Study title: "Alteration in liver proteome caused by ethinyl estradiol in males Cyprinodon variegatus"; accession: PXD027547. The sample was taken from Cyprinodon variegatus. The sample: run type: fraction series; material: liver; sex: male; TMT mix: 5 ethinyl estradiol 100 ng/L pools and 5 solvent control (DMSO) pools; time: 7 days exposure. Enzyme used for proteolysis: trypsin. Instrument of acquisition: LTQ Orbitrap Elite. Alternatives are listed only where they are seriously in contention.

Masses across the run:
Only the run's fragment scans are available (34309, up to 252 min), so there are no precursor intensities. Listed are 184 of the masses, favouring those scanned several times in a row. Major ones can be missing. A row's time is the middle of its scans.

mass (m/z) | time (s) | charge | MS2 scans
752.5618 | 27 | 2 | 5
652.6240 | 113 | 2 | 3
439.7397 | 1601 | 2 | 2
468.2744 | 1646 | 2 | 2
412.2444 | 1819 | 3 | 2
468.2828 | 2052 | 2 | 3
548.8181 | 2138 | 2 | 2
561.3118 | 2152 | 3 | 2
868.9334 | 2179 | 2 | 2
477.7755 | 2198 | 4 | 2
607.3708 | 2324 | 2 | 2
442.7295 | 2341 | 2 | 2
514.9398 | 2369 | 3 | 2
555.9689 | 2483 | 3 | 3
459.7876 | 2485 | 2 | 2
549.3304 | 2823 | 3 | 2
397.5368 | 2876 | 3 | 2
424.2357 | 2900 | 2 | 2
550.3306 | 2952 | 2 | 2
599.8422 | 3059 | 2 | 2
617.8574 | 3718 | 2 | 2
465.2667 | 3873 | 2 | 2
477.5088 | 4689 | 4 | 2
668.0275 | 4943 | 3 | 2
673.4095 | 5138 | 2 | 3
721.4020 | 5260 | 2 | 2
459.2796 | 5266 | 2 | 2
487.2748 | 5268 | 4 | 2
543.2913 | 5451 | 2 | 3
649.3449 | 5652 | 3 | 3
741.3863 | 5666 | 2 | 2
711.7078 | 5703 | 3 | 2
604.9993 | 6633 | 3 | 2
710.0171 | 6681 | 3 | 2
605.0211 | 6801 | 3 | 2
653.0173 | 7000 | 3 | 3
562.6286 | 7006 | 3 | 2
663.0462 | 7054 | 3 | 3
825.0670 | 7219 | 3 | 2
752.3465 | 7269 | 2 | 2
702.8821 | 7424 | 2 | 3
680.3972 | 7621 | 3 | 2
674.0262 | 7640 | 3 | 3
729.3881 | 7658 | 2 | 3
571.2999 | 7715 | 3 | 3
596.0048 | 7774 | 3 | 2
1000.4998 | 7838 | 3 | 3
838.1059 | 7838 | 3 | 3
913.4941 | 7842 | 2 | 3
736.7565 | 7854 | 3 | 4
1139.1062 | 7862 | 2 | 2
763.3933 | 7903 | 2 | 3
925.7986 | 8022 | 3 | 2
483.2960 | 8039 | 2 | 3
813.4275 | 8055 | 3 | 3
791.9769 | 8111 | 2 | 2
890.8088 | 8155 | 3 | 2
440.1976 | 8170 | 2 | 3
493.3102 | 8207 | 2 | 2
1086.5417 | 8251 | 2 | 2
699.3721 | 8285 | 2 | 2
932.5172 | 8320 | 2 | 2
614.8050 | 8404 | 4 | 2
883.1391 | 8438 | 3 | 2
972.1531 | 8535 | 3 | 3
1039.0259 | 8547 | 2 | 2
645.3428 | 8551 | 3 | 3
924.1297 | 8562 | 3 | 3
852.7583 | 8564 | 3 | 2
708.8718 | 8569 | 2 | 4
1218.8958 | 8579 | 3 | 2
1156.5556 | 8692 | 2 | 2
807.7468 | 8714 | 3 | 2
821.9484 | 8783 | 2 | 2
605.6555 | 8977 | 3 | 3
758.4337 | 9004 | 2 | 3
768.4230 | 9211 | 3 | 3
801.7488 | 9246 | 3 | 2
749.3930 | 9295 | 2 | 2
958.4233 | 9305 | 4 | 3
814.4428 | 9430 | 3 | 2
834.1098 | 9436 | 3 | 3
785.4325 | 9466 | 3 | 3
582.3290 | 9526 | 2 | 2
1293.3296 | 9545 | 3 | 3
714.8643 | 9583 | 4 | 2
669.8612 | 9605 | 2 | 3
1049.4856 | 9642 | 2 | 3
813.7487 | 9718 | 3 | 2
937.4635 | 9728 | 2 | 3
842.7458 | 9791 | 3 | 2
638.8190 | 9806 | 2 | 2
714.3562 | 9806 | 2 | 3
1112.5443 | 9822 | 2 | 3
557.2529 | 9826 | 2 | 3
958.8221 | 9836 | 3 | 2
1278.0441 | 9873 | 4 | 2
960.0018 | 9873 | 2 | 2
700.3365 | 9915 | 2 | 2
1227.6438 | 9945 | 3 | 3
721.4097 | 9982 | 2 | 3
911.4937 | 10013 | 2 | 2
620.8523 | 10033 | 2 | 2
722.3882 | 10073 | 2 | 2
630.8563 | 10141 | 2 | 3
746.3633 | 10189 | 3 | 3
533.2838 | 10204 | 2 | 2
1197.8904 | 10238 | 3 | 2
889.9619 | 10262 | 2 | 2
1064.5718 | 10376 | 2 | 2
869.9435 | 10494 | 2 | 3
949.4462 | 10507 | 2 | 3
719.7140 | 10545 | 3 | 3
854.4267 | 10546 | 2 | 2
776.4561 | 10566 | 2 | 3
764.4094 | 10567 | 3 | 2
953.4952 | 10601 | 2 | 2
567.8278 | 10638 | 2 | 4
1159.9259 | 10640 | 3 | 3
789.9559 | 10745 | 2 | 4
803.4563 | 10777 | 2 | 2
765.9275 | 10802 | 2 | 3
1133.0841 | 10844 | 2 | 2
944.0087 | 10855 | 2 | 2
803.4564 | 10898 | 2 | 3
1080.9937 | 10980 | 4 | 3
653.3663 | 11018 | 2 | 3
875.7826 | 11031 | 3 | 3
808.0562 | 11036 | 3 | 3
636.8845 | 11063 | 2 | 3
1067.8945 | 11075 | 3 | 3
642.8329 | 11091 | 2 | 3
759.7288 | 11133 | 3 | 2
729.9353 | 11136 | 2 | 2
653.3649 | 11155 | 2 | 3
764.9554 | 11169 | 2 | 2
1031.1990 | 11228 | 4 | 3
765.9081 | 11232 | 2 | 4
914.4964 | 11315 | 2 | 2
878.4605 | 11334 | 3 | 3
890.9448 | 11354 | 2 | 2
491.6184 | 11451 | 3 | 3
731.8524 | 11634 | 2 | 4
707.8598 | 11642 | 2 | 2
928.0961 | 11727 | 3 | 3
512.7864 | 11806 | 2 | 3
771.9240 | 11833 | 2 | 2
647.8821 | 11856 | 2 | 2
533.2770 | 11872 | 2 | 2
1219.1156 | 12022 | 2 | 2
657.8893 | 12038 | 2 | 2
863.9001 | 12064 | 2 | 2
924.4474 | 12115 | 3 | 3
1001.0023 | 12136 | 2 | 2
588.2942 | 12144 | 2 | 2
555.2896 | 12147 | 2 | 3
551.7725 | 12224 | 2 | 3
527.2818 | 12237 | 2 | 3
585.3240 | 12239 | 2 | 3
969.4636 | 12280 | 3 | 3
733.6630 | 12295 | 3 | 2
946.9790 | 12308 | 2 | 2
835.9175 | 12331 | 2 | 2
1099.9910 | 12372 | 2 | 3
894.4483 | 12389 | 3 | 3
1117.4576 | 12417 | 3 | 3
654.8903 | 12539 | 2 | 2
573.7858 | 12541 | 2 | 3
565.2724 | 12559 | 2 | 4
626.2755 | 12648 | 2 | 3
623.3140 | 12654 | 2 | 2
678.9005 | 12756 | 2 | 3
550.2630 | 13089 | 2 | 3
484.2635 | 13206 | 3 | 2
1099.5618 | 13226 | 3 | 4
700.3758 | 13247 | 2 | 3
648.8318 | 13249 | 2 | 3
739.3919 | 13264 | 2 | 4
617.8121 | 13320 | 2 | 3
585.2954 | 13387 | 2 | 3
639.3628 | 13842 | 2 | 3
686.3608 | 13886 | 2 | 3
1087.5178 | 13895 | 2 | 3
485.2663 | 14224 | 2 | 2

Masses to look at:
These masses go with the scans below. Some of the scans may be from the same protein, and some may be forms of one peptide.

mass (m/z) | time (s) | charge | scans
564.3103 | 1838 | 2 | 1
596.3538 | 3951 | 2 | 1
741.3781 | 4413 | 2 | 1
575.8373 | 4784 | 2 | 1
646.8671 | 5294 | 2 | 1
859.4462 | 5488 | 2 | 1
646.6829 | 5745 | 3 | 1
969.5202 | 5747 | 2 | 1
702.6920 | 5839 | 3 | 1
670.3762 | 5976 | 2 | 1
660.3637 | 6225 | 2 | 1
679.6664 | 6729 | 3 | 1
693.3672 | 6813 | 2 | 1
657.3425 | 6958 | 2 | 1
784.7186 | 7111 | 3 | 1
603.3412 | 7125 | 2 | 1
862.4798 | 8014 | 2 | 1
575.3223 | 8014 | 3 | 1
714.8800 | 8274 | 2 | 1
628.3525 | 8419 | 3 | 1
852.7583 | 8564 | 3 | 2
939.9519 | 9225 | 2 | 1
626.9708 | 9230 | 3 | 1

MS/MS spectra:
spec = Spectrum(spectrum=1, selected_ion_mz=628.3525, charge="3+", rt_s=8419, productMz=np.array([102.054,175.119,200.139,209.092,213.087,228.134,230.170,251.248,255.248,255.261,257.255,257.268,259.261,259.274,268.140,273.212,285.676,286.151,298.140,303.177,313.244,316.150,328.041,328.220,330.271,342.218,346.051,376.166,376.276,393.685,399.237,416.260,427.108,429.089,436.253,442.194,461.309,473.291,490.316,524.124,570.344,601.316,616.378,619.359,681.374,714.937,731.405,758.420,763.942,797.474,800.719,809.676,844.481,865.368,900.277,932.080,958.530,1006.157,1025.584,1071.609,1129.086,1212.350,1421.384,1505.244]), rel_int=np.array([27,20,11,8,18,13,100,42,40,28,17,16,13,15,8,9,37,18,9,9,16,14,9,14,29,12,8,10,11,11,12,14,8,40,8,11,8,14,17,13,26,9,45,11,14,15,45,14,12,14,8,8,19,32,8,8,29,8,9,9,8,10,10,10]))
Sequence: (+42.01)-AEPDK(+229.16)LNIDSIIQR, probability 99%
Assignments:
230.17	intact tag
616.38	y5
731.41	y6
958.53	y8
102.05	imm E
570.34	internal-PDK(+229.16)
175.12	y1
844.48	y7
286.15	y2-NH3
714.94	y10^2
797.47	internal-PDK(+229.16)LN
416.26	y3
316.15	internal-IDS
399.24	y3-NH3
763.94	y11-NH3^2
1071.61	y9
298.14	internal-IDS-H2O
303.18	y2

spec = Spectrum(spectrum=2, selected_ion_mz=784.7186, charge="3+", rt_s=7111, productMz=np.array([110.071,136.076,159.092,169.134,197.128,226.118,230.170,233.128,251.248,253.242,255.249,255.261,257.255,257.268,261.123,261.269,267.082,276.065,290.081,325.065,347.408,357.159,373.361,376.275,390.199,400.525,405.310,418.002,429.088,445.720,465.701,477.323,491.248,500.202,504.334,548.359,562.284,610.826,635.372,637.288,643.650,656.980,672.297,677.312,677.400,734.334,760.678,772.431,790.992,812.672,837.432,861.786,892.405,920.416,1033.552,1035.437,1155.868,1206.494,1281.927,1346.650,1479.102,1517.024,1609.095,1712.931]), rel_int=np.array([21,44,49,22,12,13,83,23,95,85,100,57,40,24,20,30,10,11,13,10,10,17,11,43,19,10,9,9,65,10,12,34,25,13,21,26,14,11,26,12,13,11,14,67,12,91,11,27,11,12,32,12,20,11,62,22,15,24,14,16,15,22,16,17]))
Sequence: (+229.16)-C(+57.02)TADGWDGNIPVC(+57.02)EATK(+229.16), probability 99%
Assignments:
734.33	b5
230.17	intact tag
677.31	b4
1033.55	y7
159.09	imm W
376.28	y1
477.32	y2
837.43	y5
548.36	y3
491.25	b2
1206.49	b9
1035.44	b7
390.20	b1
357.16	internal-PVC(+57.02)
562.28	b3
677.40	y4
920.42	b6

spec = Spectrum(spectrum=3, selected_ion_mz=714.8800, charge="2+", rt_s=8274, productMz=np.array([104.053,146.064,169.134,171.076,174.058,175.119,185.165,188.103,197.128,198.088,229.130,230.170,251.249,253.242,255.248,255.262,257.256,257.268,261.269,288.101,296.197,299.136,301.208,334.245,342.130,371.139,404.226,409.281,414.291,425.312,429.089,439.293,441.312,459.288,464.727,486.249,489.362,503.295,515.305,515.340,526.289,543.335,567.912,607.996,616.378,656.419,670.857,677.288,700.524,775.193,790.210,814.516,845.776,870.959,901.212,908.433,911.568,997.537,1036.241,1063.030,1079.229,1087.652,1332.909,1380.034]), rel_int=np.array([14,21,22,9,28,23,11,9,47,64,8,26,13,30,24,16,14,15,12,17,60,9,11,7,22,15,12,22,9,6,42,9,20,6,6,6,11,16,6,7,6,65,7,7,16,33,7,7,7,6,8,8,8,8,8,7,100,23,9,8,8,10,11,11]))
Sequence: (+42.01)-MNTEPVVIVSAAR, probability 99%
Assignments:
911.57	y9
296.20	internal-PVV
174.06	b1
175.12	y1
409.28	internal-PVVI
146.06	a1
288.10	b2
616.38	y6
503.30	y5
371.14	b3-H2O
104.05	imm M
404.23	y4
229.13	y2-NH3
814.52	y8

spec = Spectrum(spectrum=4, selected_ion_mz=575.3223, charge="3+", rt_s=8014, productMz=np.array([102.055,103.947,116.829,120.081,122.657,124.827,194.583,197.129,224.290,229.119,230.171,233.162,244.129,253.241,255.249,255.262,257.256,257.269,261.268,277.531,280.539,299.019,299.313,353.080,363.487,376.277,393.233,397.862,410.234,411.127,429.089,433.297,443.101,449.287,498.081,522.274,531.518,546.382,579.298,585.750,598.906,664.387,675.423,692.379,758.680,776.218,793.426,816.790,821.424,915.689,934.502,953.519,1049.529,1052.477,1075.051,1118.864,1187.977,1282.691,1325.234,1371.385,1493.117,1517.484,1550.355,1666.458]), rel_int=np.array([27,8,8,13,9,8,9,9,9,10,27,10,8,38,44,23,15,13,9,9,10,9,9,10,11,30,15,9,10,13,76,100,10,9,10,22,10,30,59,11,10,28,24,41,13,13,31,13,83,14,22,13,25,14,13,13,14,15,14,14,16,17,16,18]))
Sequence: (+229.16)-YEGLEIDELGK(+229.16), probability 99%
Assignments:
433.30	y2
821.42	b5
579.30	b3
692.38	b4
793.43	a5
546.38	y3
376.28	y1
664.39	a4
230.17	intact tag
102.06	imm E
1049.53	b7
675.42	y4
522.27	b2
934.50	b6
393.23	b1

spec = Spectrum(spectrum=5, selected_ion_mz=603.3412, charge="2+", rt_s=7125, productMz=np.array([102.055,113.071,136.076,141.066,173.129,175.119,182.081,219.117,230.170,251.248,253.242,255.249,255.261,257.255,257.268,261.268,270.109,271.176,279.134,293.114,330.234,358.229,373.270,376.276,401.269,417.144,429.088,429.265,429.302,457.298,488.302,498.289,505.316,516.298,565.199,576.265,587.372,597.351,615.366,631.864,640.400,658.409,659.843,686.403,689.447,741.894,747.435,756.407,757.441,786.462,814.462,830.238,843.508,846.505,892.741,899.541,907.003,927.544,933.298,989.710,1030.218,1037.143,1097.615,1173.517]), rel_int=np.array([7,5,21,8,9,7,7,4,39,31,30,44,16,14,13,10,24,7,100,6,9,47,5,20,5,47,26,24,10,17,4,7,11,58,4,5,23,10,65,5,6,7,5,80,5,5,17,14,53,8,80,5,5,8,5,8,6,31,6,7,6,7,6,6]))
Sequence: (+229.16)-QASVAAGIPY, probability 99%
Assignments:
279.13	y2
686.40	b5
814.46	b7
615.37	b4
516.30	b3
757.44	b6
358.23	b1
230.17	intact tag
927.54	b8
429.27	b2
587.37	a4
136.08	imm Y
597.35	b4-H2O
330.23	a1
786.46	a7
182.08	y1
498.29	b3-H2O
658.41	a5
401.27	a2
488.30	a3

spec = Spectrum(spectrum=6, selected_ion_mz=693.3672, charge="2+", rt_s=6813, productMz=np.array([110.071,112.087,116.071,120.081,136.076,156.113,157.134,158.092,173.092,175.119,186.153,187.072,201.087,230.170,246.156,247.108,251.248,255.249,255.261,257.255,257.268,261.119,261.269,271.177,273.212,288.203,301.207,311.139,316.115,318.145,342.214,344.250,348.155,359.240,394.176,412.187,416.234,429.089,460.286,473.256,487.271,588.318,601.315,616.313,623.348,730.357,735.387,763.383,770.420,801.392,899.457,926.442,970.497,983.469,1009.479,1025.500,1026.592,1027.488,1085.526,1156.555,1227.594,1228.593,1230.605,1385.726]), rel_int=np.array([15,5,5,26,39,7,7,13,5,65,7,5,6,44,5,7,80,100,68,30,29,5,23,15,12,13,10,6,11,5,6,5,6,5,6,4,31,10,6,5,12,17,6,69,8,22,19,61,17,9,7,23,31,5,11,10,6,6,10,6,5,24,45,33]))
Sequence: (+229.16)-ADAEFYTALR, probability 99%
Assignments:
616.31	b4
175.12	y1
763.38	b5
230.17	intact tag
136.08	imm Y
1385.73	prec
416.23	b2
970.50	y8
120.08	imm F
926.44	b6
735.39	a5
588.32	a4
770.42	y6
271.18	y2-NH3
158.09	y1-NH3
288.20	y2
487.27	b3
273.21	a1
1009.48	b7-H2O
316.12	internal-DAE
301.21	b1
1085.53	y9
623.35	y5
899.46	y7
394.18	internal-FYT-H2O
1027.49	b7
348.16	internal-AEF
201.09	internal-AE
460.29	y4
342.21	y3-NH3
311.14	internal-FY
187.07	internal-DA
112.09	imm R-NH3
359.24	y3
173.09	internal-TA
412.19	internal-FYT

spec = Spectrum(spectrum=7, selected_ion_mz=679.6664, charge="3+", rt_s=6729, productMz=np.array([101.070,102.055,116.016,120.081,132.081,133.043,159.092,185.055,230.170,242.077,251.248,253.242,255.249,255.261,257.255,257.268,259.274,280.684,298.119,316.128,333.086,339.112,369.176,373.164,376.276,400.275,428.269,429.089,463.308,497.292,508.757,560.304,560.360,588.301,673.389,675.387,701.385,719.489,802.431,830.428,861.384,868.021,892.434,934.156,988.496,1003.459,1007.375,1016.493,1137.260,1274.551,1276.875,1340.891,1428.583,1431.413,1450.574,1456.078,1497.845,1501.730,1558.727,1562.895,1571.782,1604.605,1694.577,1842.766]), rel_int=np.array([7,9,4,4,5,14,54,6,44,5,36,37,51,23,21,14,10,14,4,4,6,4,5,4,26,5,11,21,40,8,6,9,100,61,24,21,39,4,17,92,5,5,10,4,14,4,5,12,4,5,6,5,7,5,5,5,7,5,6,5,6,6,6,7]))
Sequence: (+229.16)-PTC(+57.02)IEWEGC(+57.02)DPSK(+229.16), probability 99%
Assignments:
560.36	y3
830.43	b5
588.30	b3
159.09	imm W
230.17	intact tag
463.31	y2
701.39	b4
376.28	y1
673.39	a4
675.39	y4
802.43	a5
133.04	imm C(cam)
280.68	y3^2
428.27	b2
892.43	y6
560.30	a3
102.06	imm E
333.09	internal-GC(+57.02)D
400.28	a2
298.12	internal-EW-H2O
316.13	internal-EW

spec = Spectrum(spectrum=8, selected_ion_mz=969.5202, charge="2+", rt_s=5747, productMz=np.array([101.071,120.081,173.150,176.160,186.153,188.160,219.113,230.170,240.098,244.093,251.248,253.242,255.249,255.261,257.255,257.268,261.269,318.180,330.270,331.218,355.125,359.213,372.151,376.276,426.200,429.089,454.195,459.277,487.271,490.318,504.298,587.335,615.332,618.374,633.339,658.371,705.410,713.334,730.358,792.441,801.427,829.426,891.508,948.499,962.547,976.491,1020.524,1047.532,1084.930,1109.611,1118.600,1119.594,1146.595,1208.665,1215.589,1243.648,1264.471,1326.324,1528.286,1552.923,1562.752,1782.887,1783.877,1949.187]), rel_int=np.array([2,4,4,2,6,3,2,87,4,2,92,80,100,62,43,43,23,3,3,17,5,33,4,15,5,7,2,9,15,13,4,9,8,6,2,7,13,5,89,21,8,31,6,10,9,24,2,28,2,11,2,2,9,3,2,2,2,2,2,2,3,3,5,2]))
Sequence: (+229.16)-EQQDVFAVSSQNK(+229.16), probability 99%
Assignments:
730.36	b4
230.17	intact tag
359.21	b1
829.43	b5
1047.53	b7
976.49	b6
792.44	y5
331.22	a1
376.28	y1
487.27	b2
705.41	y4
490.32	y2
1109.61	y8
948.50	a6
962.55	y7
1146.60	b8
459.28	a2
587.34	a3
615.33	b3
801.43	a5
618.37	y3
891.51	y6
713.33	b4-NH3
120.08	imm F
372.15	internal-QQD
318.18	internal-VFA
1562.75	b12
1119.59	a8 13C
1118.60	a8
101.07	imm Q

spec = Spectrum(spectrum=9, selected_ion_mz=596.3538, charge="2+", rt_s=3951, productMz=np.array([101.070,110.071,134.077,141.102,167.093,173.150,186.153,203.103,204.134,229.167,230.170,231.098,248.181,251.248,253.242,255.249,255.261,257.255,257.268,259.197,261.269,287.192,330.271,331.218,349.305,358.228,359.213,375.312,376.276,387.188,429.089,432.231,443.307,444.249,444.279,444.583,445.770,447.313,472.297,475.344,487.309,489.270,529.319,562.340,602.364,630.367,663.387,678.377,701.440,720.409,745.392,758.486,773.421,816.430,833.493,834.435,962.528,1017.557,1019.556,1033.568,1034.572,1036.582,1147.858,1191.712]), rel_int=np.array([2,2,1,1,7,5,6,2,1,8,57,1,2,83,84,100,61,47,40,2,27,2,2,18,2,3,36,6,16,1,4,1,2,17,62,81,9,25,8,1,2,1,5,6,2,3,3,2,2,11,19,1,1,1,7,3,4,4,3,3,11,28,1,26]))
Sequence: (+229.16)-EIGTDAK(+229.16), probability 99%
Assignments:
230.17	intact tag
359.21	b1
447.31	y2
745.39	b5
331.22	a1
376.28	y1
720.41	y5
472.30	b2
833.49	y6
562.34	y3
529.32	b3
663.39	y4
630.37	b4
816.43	b6

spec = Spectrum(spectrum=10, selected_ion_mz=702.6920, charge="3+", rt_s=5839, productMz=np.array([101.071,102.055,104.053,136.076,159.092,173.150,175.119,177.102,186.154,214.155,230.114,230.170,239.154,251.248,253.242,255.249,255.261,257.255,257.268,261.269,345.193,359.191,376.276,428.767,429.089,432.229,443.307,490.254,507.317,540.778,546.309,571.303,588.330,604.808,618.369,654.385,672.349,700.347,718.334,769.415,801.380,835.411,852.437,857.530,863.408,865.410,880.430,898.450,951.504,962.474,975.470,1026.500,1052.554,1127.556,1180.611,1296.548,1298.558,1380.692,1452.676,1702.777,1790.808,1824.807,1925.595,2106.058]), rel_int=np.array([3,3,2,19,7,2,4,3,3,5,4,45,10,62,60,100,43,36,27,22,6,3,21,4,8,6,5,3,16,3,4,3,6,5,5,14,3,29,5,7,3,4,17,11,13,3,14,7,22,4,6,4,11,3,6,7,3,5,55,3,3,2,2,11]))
Sequence: (+229.16)-SDREYVTQEDFMK(+229.16), probability 99%
Assignments:
1452.68	b10
230.17	intact tag
700.35	b4-NH3
376.28	y1
136.08	imm Y
852.44	a5
507.32	y2
880.43	b5
654.39	y3
863.41	b5-NH3
2106.06	prec
898.45	y5
769.42	y4
588.33	b3
432.23	b2
604.81	b8^2
718.33	b10-NH3^2
1026.50	y6
962.47	b6-NH3
1127.56	y7
571.30	b3-NH3
102.06	imm E
490.25	b6^2
540.78	b7^2
101.07	imm Q
359.19	b4^2
104.05	imm M

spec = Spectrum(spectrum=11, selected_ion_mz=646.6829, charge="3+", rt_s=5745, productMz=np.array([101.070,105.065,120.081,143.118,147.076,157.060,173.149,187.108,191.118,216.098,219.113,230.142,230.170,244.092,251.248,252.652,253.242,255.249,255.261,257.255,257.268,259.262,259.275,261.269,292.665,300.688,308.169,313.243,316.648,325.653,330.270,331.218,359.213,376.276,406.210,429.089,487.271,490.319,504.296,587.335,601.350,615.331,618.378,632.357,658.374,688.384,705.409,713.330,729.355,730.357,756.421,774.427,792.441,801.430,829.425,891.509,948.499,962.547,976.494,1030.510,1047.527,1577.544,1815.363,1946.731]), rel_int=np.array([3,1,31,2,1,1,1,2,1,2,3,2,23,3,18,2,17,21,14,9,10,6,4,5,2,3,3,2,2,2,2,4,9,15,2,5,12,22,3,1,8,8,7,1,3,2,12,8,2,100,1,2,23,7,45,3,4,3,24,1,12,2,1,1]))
The same neutral mass as scan 8, at another charge and at about the same time. The peaks in common include scan 8's b7, y1, y2, y3, y4, y5, y6 and y7.
Sequence: (+229.16)-EQQDVFAVSSQNK(+229.16), probability 99%
Assignments:
730.36	b4
829.43	b5
120.08	imm F
976.49	b6
230.17	intact tag
792.44	y5
490.32	y2
376.28	y1
705.41	y4
487.27	b2
1047.53	b7
359.21	b1
601.35	y3-NH3
713.33	b4-NH3
615.33	b3
618.38	y3
801.43	a5
331.22	a1
948.50	a6
891.51	y6
101.07	imm Q
962.55	y7
219.11	internal-FA
244.09	internal-QD
187.11	internal-VS
774.43	y5-H2O
216.10	internal-SQ
688.38	y4-NH3
587.34	a3
1030.51	b7-NH3
191.12	internal-FA-CO

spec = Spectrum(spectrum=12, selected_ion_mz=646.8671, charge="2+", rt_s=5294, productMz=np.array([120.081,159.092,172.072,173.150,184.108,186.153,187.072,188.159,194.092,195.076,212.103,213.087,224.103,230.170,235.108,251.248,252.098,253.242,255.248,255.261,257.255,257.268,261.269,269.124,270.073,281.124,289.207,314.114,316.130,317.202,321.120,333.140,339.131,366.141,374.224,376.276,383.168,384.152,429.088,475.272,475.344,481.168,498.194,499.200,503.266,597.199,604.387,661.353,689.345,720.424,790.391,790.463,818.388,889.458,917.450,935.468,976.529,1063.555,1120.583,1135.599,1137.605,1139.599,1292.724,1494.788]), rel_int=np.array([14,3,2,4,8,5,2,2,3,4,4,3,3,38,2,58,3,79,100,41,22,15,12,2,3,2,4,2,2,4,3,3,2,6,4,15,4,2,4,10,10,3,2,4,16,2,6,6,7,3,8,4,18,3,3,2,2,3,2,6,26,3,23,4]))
Sequence: (+229.16)-SGEWEVK(+229.16), probability 99%
Assignments:
230.17	intact tag
1292.72	prec
818.39	b5
503.27	b3
376.28	y1
475.34	y2
475.27	a3
790.39	a5
689.35	b4
604.39	y3
661.35	a4
289.21	a1
317.20	b1
790.46	y4
374.22	b2
159.09	imm W
889.46	a6
917.45	b6
976.53	y6

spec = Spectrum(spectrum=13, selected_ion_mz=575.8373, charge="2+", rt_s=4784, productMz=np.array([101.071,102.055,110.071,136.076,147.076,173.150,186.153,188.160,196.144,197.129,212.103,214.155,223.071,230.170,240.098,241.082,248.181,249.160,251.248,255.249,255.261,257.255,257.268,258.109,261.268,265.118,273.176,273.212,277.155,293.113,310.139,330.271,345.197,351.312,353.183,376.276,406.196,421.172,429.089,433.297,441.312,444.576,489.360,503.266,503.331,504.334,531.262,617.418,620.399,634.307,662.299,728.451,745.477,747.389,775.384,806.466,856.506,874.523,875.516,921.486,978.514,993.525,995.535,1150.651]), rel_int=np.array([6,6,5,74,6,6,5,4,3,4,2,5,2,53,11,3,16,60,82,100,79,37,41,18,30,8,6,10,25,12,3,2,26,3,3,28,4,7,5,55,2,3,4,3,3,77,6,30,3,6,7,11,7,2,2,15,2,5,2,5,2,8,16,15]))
Sequence: LYEQLAGK(+229.16), probability 99%
Assignments:
504.33	y3
136.08	imm Y
249.16	a2
433.30	y2
230.17	intact tag
617.42	y4
376.28	y1
277.16	b2
728.45	y5-NH3
745.48	y5
421.17	internal-YEQ
102.06	imm E
101.07	imm Q
874.52	y6
406.20	b3
856.51	y6-H2O

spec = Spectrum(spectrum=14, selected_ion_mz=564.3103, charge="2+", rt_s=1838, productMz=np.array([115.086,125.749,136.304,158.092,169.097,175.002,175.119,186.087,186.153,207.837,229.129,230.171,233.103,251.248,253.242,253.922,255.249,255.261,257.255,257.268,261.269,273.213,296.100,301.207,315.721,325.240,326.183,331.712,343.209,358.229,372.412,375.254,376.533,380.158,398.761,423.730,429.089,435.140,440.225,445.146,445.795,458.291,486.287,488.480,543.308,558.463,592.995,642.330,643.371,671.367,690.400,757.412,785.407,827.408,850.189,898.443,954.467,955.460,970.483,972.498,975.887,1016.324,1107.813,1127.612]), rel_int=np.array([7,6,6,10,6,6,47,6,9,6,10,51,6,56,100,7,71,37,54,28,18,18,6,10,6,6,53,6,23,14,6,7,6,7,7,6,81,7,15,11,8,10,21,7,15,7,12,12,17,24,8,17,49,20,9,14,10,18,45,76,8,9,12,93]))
Sequence: (+229.16)-AGQGQNPAR, probability 99%
Assignments:
1127.61	prec
326.18	y3-NH3
230.17	intact tag
785.41	b6
175.12	y1
671.37	b5
343.21	y3
486.29	b3
827.41	y8
273.21	a1
643.37	a5
757.41	a6
440.23	y4-NH3
543.31	b4
358.23	b2
642.33	y6
158.09	y1-NH3
229.13	y4^2
301.21	b1
458.29	a3

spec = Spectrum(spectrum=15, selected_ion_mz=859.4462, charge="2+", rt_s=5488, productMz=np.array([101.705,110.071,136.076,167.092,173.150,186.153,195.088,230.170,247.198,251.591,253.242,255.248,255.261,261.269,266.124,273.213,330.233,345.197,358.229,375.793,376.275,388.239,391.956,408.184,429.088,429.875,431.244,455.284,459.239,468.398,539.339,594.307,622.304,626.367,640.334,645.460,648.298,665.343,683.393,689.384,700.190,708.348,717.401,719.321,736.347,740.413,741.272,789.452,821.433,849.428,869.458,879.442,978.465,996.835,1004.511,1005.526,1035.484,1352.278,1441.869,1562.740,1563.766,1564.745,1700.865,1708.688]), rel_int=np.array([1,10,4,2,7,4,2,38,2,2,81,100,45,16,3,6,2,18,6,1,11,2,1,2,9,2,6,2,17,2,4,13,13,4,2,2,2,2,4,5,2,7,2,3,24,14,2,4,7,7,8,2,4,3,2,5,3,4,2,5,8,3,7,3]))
Sequence: (+229.16)-DNYNLEGGSYK(+229.16), probability 99%
Assignments:
230.17	intact tag
736.35	b4
345.20	b1
459.24	b2
740.41	y5
594.31	a3
622.30	b3
376.28	y1
869.46	y6
708.35	a4
821.43	a5
849.43	b5
431.24	a2
136.08	imm Y
978.47	b6
683.39	y4
539.34	y2
626.37	y3
719.32	b4-NH3
1035.48	b7

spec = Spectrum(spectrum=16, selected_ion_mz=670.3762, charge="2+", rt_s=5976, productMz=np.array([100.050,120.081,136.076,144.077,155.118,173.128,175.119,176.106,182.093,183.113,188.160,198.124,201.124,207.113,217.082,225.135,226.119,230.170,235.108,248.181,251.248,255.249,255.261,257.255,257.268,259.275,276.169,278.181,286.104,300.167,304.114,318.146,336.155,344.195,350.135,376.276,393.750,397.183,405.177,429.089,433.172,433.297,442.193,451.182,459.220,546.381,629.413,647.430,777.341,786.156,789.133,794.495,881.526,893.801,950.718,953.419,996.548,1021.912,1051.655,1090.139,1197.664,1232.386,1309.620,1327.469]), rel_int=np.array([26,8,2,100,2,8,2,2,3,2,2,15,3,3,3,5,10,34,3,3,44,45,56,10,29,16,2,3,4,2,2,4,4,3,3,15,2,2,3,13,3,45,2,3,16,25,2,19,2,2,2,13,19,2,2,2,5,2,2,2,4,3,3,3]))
Sequence: no confident match

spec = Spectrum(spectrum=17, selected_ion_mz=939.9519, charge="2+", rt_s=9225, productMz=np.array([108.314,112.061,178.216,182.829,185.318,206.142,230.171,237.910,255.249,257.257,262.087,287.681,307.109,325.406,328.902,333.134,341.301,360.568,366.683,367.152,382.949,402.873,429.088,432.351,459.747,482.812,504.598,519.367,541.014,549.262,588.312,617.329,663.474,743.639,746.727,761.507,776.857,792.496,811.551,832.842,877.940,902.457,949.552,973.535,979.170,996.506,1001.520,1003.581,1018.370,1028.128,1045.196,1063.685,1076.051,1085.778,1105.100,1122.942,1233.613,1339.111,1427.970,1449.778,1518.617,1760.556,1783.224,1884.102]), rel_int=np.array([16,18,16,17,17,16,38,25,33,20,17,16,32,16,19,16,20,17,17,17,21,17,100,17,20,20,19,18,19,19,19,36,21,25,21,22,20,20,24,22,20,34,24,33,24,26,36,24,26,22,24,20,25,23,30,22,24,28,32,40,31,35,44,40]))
Sequence: (+229.16)-VQC(+57.02)IDGVMELPTC(+57.02)Q, probability 90%
Assignments:
230.17	intact tag
617.33	b3
1001.52	b7
902.46	b6
973.54	a7
307.11	y2

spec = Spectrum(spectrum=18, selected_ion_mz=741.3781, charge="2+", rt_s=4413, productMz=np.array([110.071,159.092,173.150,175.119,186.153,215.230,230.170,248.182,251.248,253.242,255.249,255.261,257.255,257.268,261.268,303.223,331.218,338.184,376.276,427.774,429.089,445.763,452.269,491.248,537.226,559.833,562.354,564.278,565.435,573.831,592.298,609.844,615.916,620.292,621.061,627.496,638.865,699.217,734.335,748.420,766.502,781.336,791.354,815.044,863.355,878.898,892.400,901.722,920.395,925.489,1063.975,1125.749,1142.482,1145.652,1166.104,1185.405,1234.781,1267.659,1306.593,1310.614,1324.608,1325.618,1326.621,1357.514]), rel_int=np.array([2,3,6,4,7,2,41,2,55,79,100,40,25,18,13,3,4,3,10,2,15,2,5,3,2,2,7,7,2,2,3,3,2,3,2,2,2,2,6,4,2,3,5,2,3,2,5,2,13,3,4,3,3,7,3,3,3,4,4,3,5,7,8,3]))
Sequence: (+229.16)-TC(+57.02)ENGEWK(+229.16), probability 90%
Assignments:
230.17	intact tag
920.40	b6
376.28	y1
562.35	y2
734.34	b4
791.35	b5
892.40	a6
748.42	y4
331.22	b1
620.29	b3
491.25	b2
159.09	imm W
592.30	a3
303.22	a1

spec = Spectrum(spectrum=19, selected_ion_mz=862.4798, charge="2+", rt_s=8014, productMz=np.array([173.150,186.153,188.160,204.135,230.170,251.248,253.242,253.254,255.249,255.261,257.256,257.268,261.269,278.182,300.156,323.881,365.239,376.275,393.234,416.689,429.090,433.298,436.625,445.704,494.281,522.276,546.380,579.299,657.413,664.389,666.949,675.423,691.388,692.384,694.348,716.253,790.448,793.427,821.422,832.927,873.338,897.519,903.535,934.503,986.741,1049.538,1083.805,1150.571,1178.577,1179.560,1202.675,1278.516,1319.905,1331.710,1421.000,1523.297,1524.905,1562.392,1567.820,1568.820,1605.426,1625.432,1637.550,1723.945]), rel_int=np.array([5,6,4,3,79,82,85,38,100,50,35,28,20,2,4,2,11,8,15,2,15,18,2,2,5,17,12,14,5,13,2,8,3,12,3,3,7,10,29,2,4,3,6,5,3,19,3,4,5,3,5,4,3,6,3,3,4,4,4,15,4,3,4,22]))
Same neutral mass as scan 4, at another charge and at about the same time. Recurring here: scan 4's b4, b5, b6, b7, y1, y2, y3 and y4.
Sequence: (+229.16)-YEGLEIDELGK(+229.16), probability 99%
Assignments:
230.17	intact tag
821.42	b5
1723.95	prec
1049.54	b7
433.30	y2
522.28	b2
393.23	b1
579.30	b3
664.39	a4
546.38	y3
692.38	b4
365.24	a1
793.43	a5
376.28	y1
675.42	y4
790.45	y5
903.54	y6
1331.71	y10
934.50	b6
1202.68	y9
1178.58	b8
494.28	a2
657.41	y4-H2O
300.16	internal-EGL

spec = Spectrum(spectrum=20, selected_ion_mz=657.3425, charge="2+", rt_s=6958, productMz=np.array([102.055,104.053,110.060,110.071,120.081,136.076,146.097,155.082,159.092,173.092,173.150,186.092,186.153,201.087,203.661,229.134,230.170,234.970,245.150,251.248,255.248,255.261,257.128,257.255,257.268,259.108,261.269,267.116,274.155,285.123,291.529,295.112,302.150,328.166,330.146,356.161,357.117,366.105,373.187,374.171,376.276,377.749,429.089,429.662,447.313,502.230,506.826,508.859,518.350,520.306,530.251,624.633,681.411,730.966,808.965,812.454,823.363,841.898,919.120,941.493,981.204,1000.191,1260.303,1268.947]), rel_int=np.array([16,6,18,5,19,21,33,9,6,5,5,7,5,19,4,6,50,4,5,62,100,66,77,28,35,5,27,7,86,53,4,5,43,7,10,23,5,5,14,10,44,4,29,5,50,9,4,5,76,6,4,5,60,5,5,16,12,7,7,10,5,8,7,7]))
Sequence: not identified

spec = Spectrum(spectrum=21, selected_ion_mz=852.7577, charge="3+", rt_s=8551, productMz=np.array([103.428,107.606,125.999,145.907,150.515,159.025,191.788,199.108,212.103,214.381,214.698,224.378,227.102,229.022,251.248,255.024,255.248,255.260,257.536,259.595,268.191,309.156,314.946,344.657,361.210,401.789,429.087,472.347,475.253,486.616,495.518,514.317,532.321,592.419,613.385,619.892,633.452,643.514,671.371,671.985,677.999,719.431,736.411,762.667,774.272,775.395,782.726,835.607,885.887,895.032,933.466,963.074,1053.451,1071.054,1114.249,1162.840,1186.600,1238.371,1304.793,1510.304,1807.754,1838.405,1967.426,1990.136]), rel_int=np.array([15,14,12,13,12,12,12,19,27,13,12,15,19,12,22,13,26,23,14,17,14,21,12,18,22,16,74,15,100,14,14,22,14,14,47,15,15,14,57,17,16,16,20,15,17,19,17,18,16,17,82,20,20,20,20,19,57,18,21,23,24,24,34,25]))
Sequence: (+229.16)-MNPVFDEPPNPTNVEETLQR, probability 90%
Assignments:
475.25	b2
933.47	b6
1186.60	y10
671.37	b4
361.21	b1
309.16	internal-PPN
775.40	y6

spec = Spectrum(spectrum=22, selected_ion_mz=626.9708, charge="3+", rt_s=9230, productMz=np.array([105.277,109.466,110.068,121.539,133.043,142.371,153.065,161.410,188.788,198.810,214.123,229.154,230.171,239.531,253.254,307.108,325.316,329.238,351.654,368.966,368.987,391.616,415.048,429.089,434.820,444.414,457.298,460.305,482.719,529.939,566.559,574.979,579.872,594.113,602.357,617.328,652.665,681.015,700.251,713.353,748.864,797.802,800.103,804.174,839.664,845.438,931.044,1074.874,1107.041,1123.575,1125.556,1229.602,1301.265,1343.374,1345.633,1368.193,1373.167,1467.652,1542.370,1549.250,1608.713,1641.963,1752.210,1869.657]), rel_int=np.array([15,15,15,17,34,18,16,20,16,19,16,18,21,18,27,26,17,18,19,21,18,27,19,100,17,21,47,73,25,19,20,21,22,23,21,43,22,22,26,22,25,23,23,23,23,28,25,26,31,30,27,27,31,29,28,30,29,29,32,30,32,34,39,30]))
Sequence: (+229.16)-VQC(+57.02)IDGVMELPTC(+57.02)Q, probability 90%
Assignments:
457.30	b2
617.33	b3
133.04	imm C(cam)
845.44	b5
307.11	y2
230.17	intact tag
329.24	b1

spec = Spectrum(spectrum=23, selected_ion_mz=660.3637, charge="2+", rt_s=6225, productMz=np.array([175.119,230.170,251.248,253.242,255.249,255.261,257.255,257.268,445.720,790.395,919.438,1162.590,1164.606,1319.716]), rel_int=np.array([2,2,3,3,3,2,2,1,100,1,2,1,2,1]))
Sequence: (+229.16)-ATAEGMELLR, probability 90%
Assignments:
230.17	intact tag
175.12	y1
919.44	b7
1319.72	prec
790.40	b6

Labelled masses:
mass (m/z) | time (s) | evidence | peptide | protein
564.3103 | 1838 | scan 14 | (+229.16)-AGQGQNPAR | Acetyl-CoA acetyltransferase 2 (A0A3Q2DLV3)
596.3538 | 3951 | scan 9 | (+229.16)-EIGTDAK(+229.16) | Endoplasmic reticulum transmembrane protein (A0A3Q2CSF8)
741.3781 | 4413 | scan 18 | (+229.16)-TC(+57.02)ENGEWK(+229.16) | Complement factor H-related protein 5-like (A0A3Q2EAN1)
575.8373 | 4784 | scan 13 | LYEQLAGK(+229.16) | Phosphatidylethanolamine binding protein 1 (A0A3Q2D9X0)
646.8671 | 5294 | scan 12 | (+229.16)-SGEWEVK(+229.16) | Complement factor H-related protein 5-like (A0A3Q2EAN1)
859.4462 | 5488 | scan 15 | (+229.16)-DNYNLEGGSYK(+229.16) | Complement factor H-related protein 5-like (A0A3Q2EAN1)
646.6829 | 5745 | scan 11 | (+229.16)-EQQDVFAVSSQNK(+229.16) | Acetyl-CoA acetyltransferase 2 (A0A3Q2DLV3)
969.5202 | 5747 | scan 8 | (+229.16)-EQQDVFAVSSQNK(+229.16) | Acetyl-CoA acetyltransferase 2 (A0A3Q2DLV3)
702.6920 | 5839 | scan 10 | (+229.16)-SDREYVTQEDFMK(+229.16) | 26S proteasome regulatory subunit 10B (A0A3Q2GMW3)
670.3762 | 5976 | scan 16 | unknown | -
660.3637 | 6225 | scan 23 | (+229.16)-ATAEGMELLR | Endoplasmic reticulum transmembrane protein (A0A3Q2CSF8)
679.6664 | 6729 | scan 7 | (+229.16)-PTC(+57.02)IEWEGC(+57.02)DPSK(+229.16) | Phosphatidylethanolamine binding protein 1 (A0A3Q2D9X0)
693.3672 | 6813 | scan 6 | (+229.16)-ADAEFYTALR | ERLIN2
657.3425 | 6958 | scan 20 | unknown | -
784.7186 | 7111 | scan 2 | (+229.16)-C(+57.02)TADGWDGNIPVC(+57.02)EATK(+229.16) | Complement factor H-related protein 5-like (A0A3Q2EAN1)
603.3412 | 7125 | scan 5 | (+229.16)-QASVAAGIPY | Acetyl-CoA acetyltransferase 2 (A0A3Q2DLV3)
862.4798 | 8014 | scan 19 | (+229.16)-YEGLEIDELGK(+229.16) | Phosphatidylethanolamine binding protein 1 (A0A3Q2D9X0)
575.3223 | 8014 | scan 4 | (+229.16)-YEGLEIDELGK(+229.16) | Phosphatidylethanolamine binding protein 1 (A0A3Q2D9X0)
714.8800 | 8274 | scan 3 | (+42.01)-MNTEPVVIVSAAR | Acetyl-CoA acetyltransferase 2 (A0A3Q2DLV3)
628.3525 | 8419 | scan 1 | (+42.01)-AEPDK(+229.16)LNIDSIIQR | Serine/threonine-protein phosphatase (A0A3Q2E9D9)
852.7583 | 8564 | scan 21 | (+229.16)-MNPVFDEPPNPTNVEETLQR | Tropomodulin 2 (A0A3Q2E431)
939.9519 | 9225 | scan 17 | (+229.16)-VQC(+57.02)IDGVMELPTC(+57.02)Q | Complement factor H-related protein 5-like (A0A3Q2EAN1)
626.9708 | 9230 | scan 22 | (+229.16)-VQC(+57.02)IDGVMELPTC(+57.02)Q | Complement factor H-related protein 5-like (A0A3Q2EAN1)

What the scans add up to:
- Scans 2, 12, 15, 17, 18 and 22: 5 peptides of Complement factor H-related protein 5-like (A0A3Q2EAN1). These scans cover residues 100-116, 531-537, 692-710 and 821-834 of its 834 residues.
- Scans 3, 5, 8, 11 and 14: 4 peptides of Acetyl-CoA acetyltransferase 2 (A0A3Q2DLV3). These scans cover residues 1-13, 61-79 and 174-186 of its 438 residues.
- Scans 4, 7, 13 and 19: 3 peptides of Phosphatidylethanolamine binding protein 1 (A0A3Q2D9X0). These scans cover residues 29-39, 50-62 and 180-187 of its 187 residues.
- Scans 9 and 23: 2 peptides of Endoplasmic reticulum transmembrane protein (A0A3Q2CSF8). These scans cover residues 77-83 and 169-178 of its 238 residues.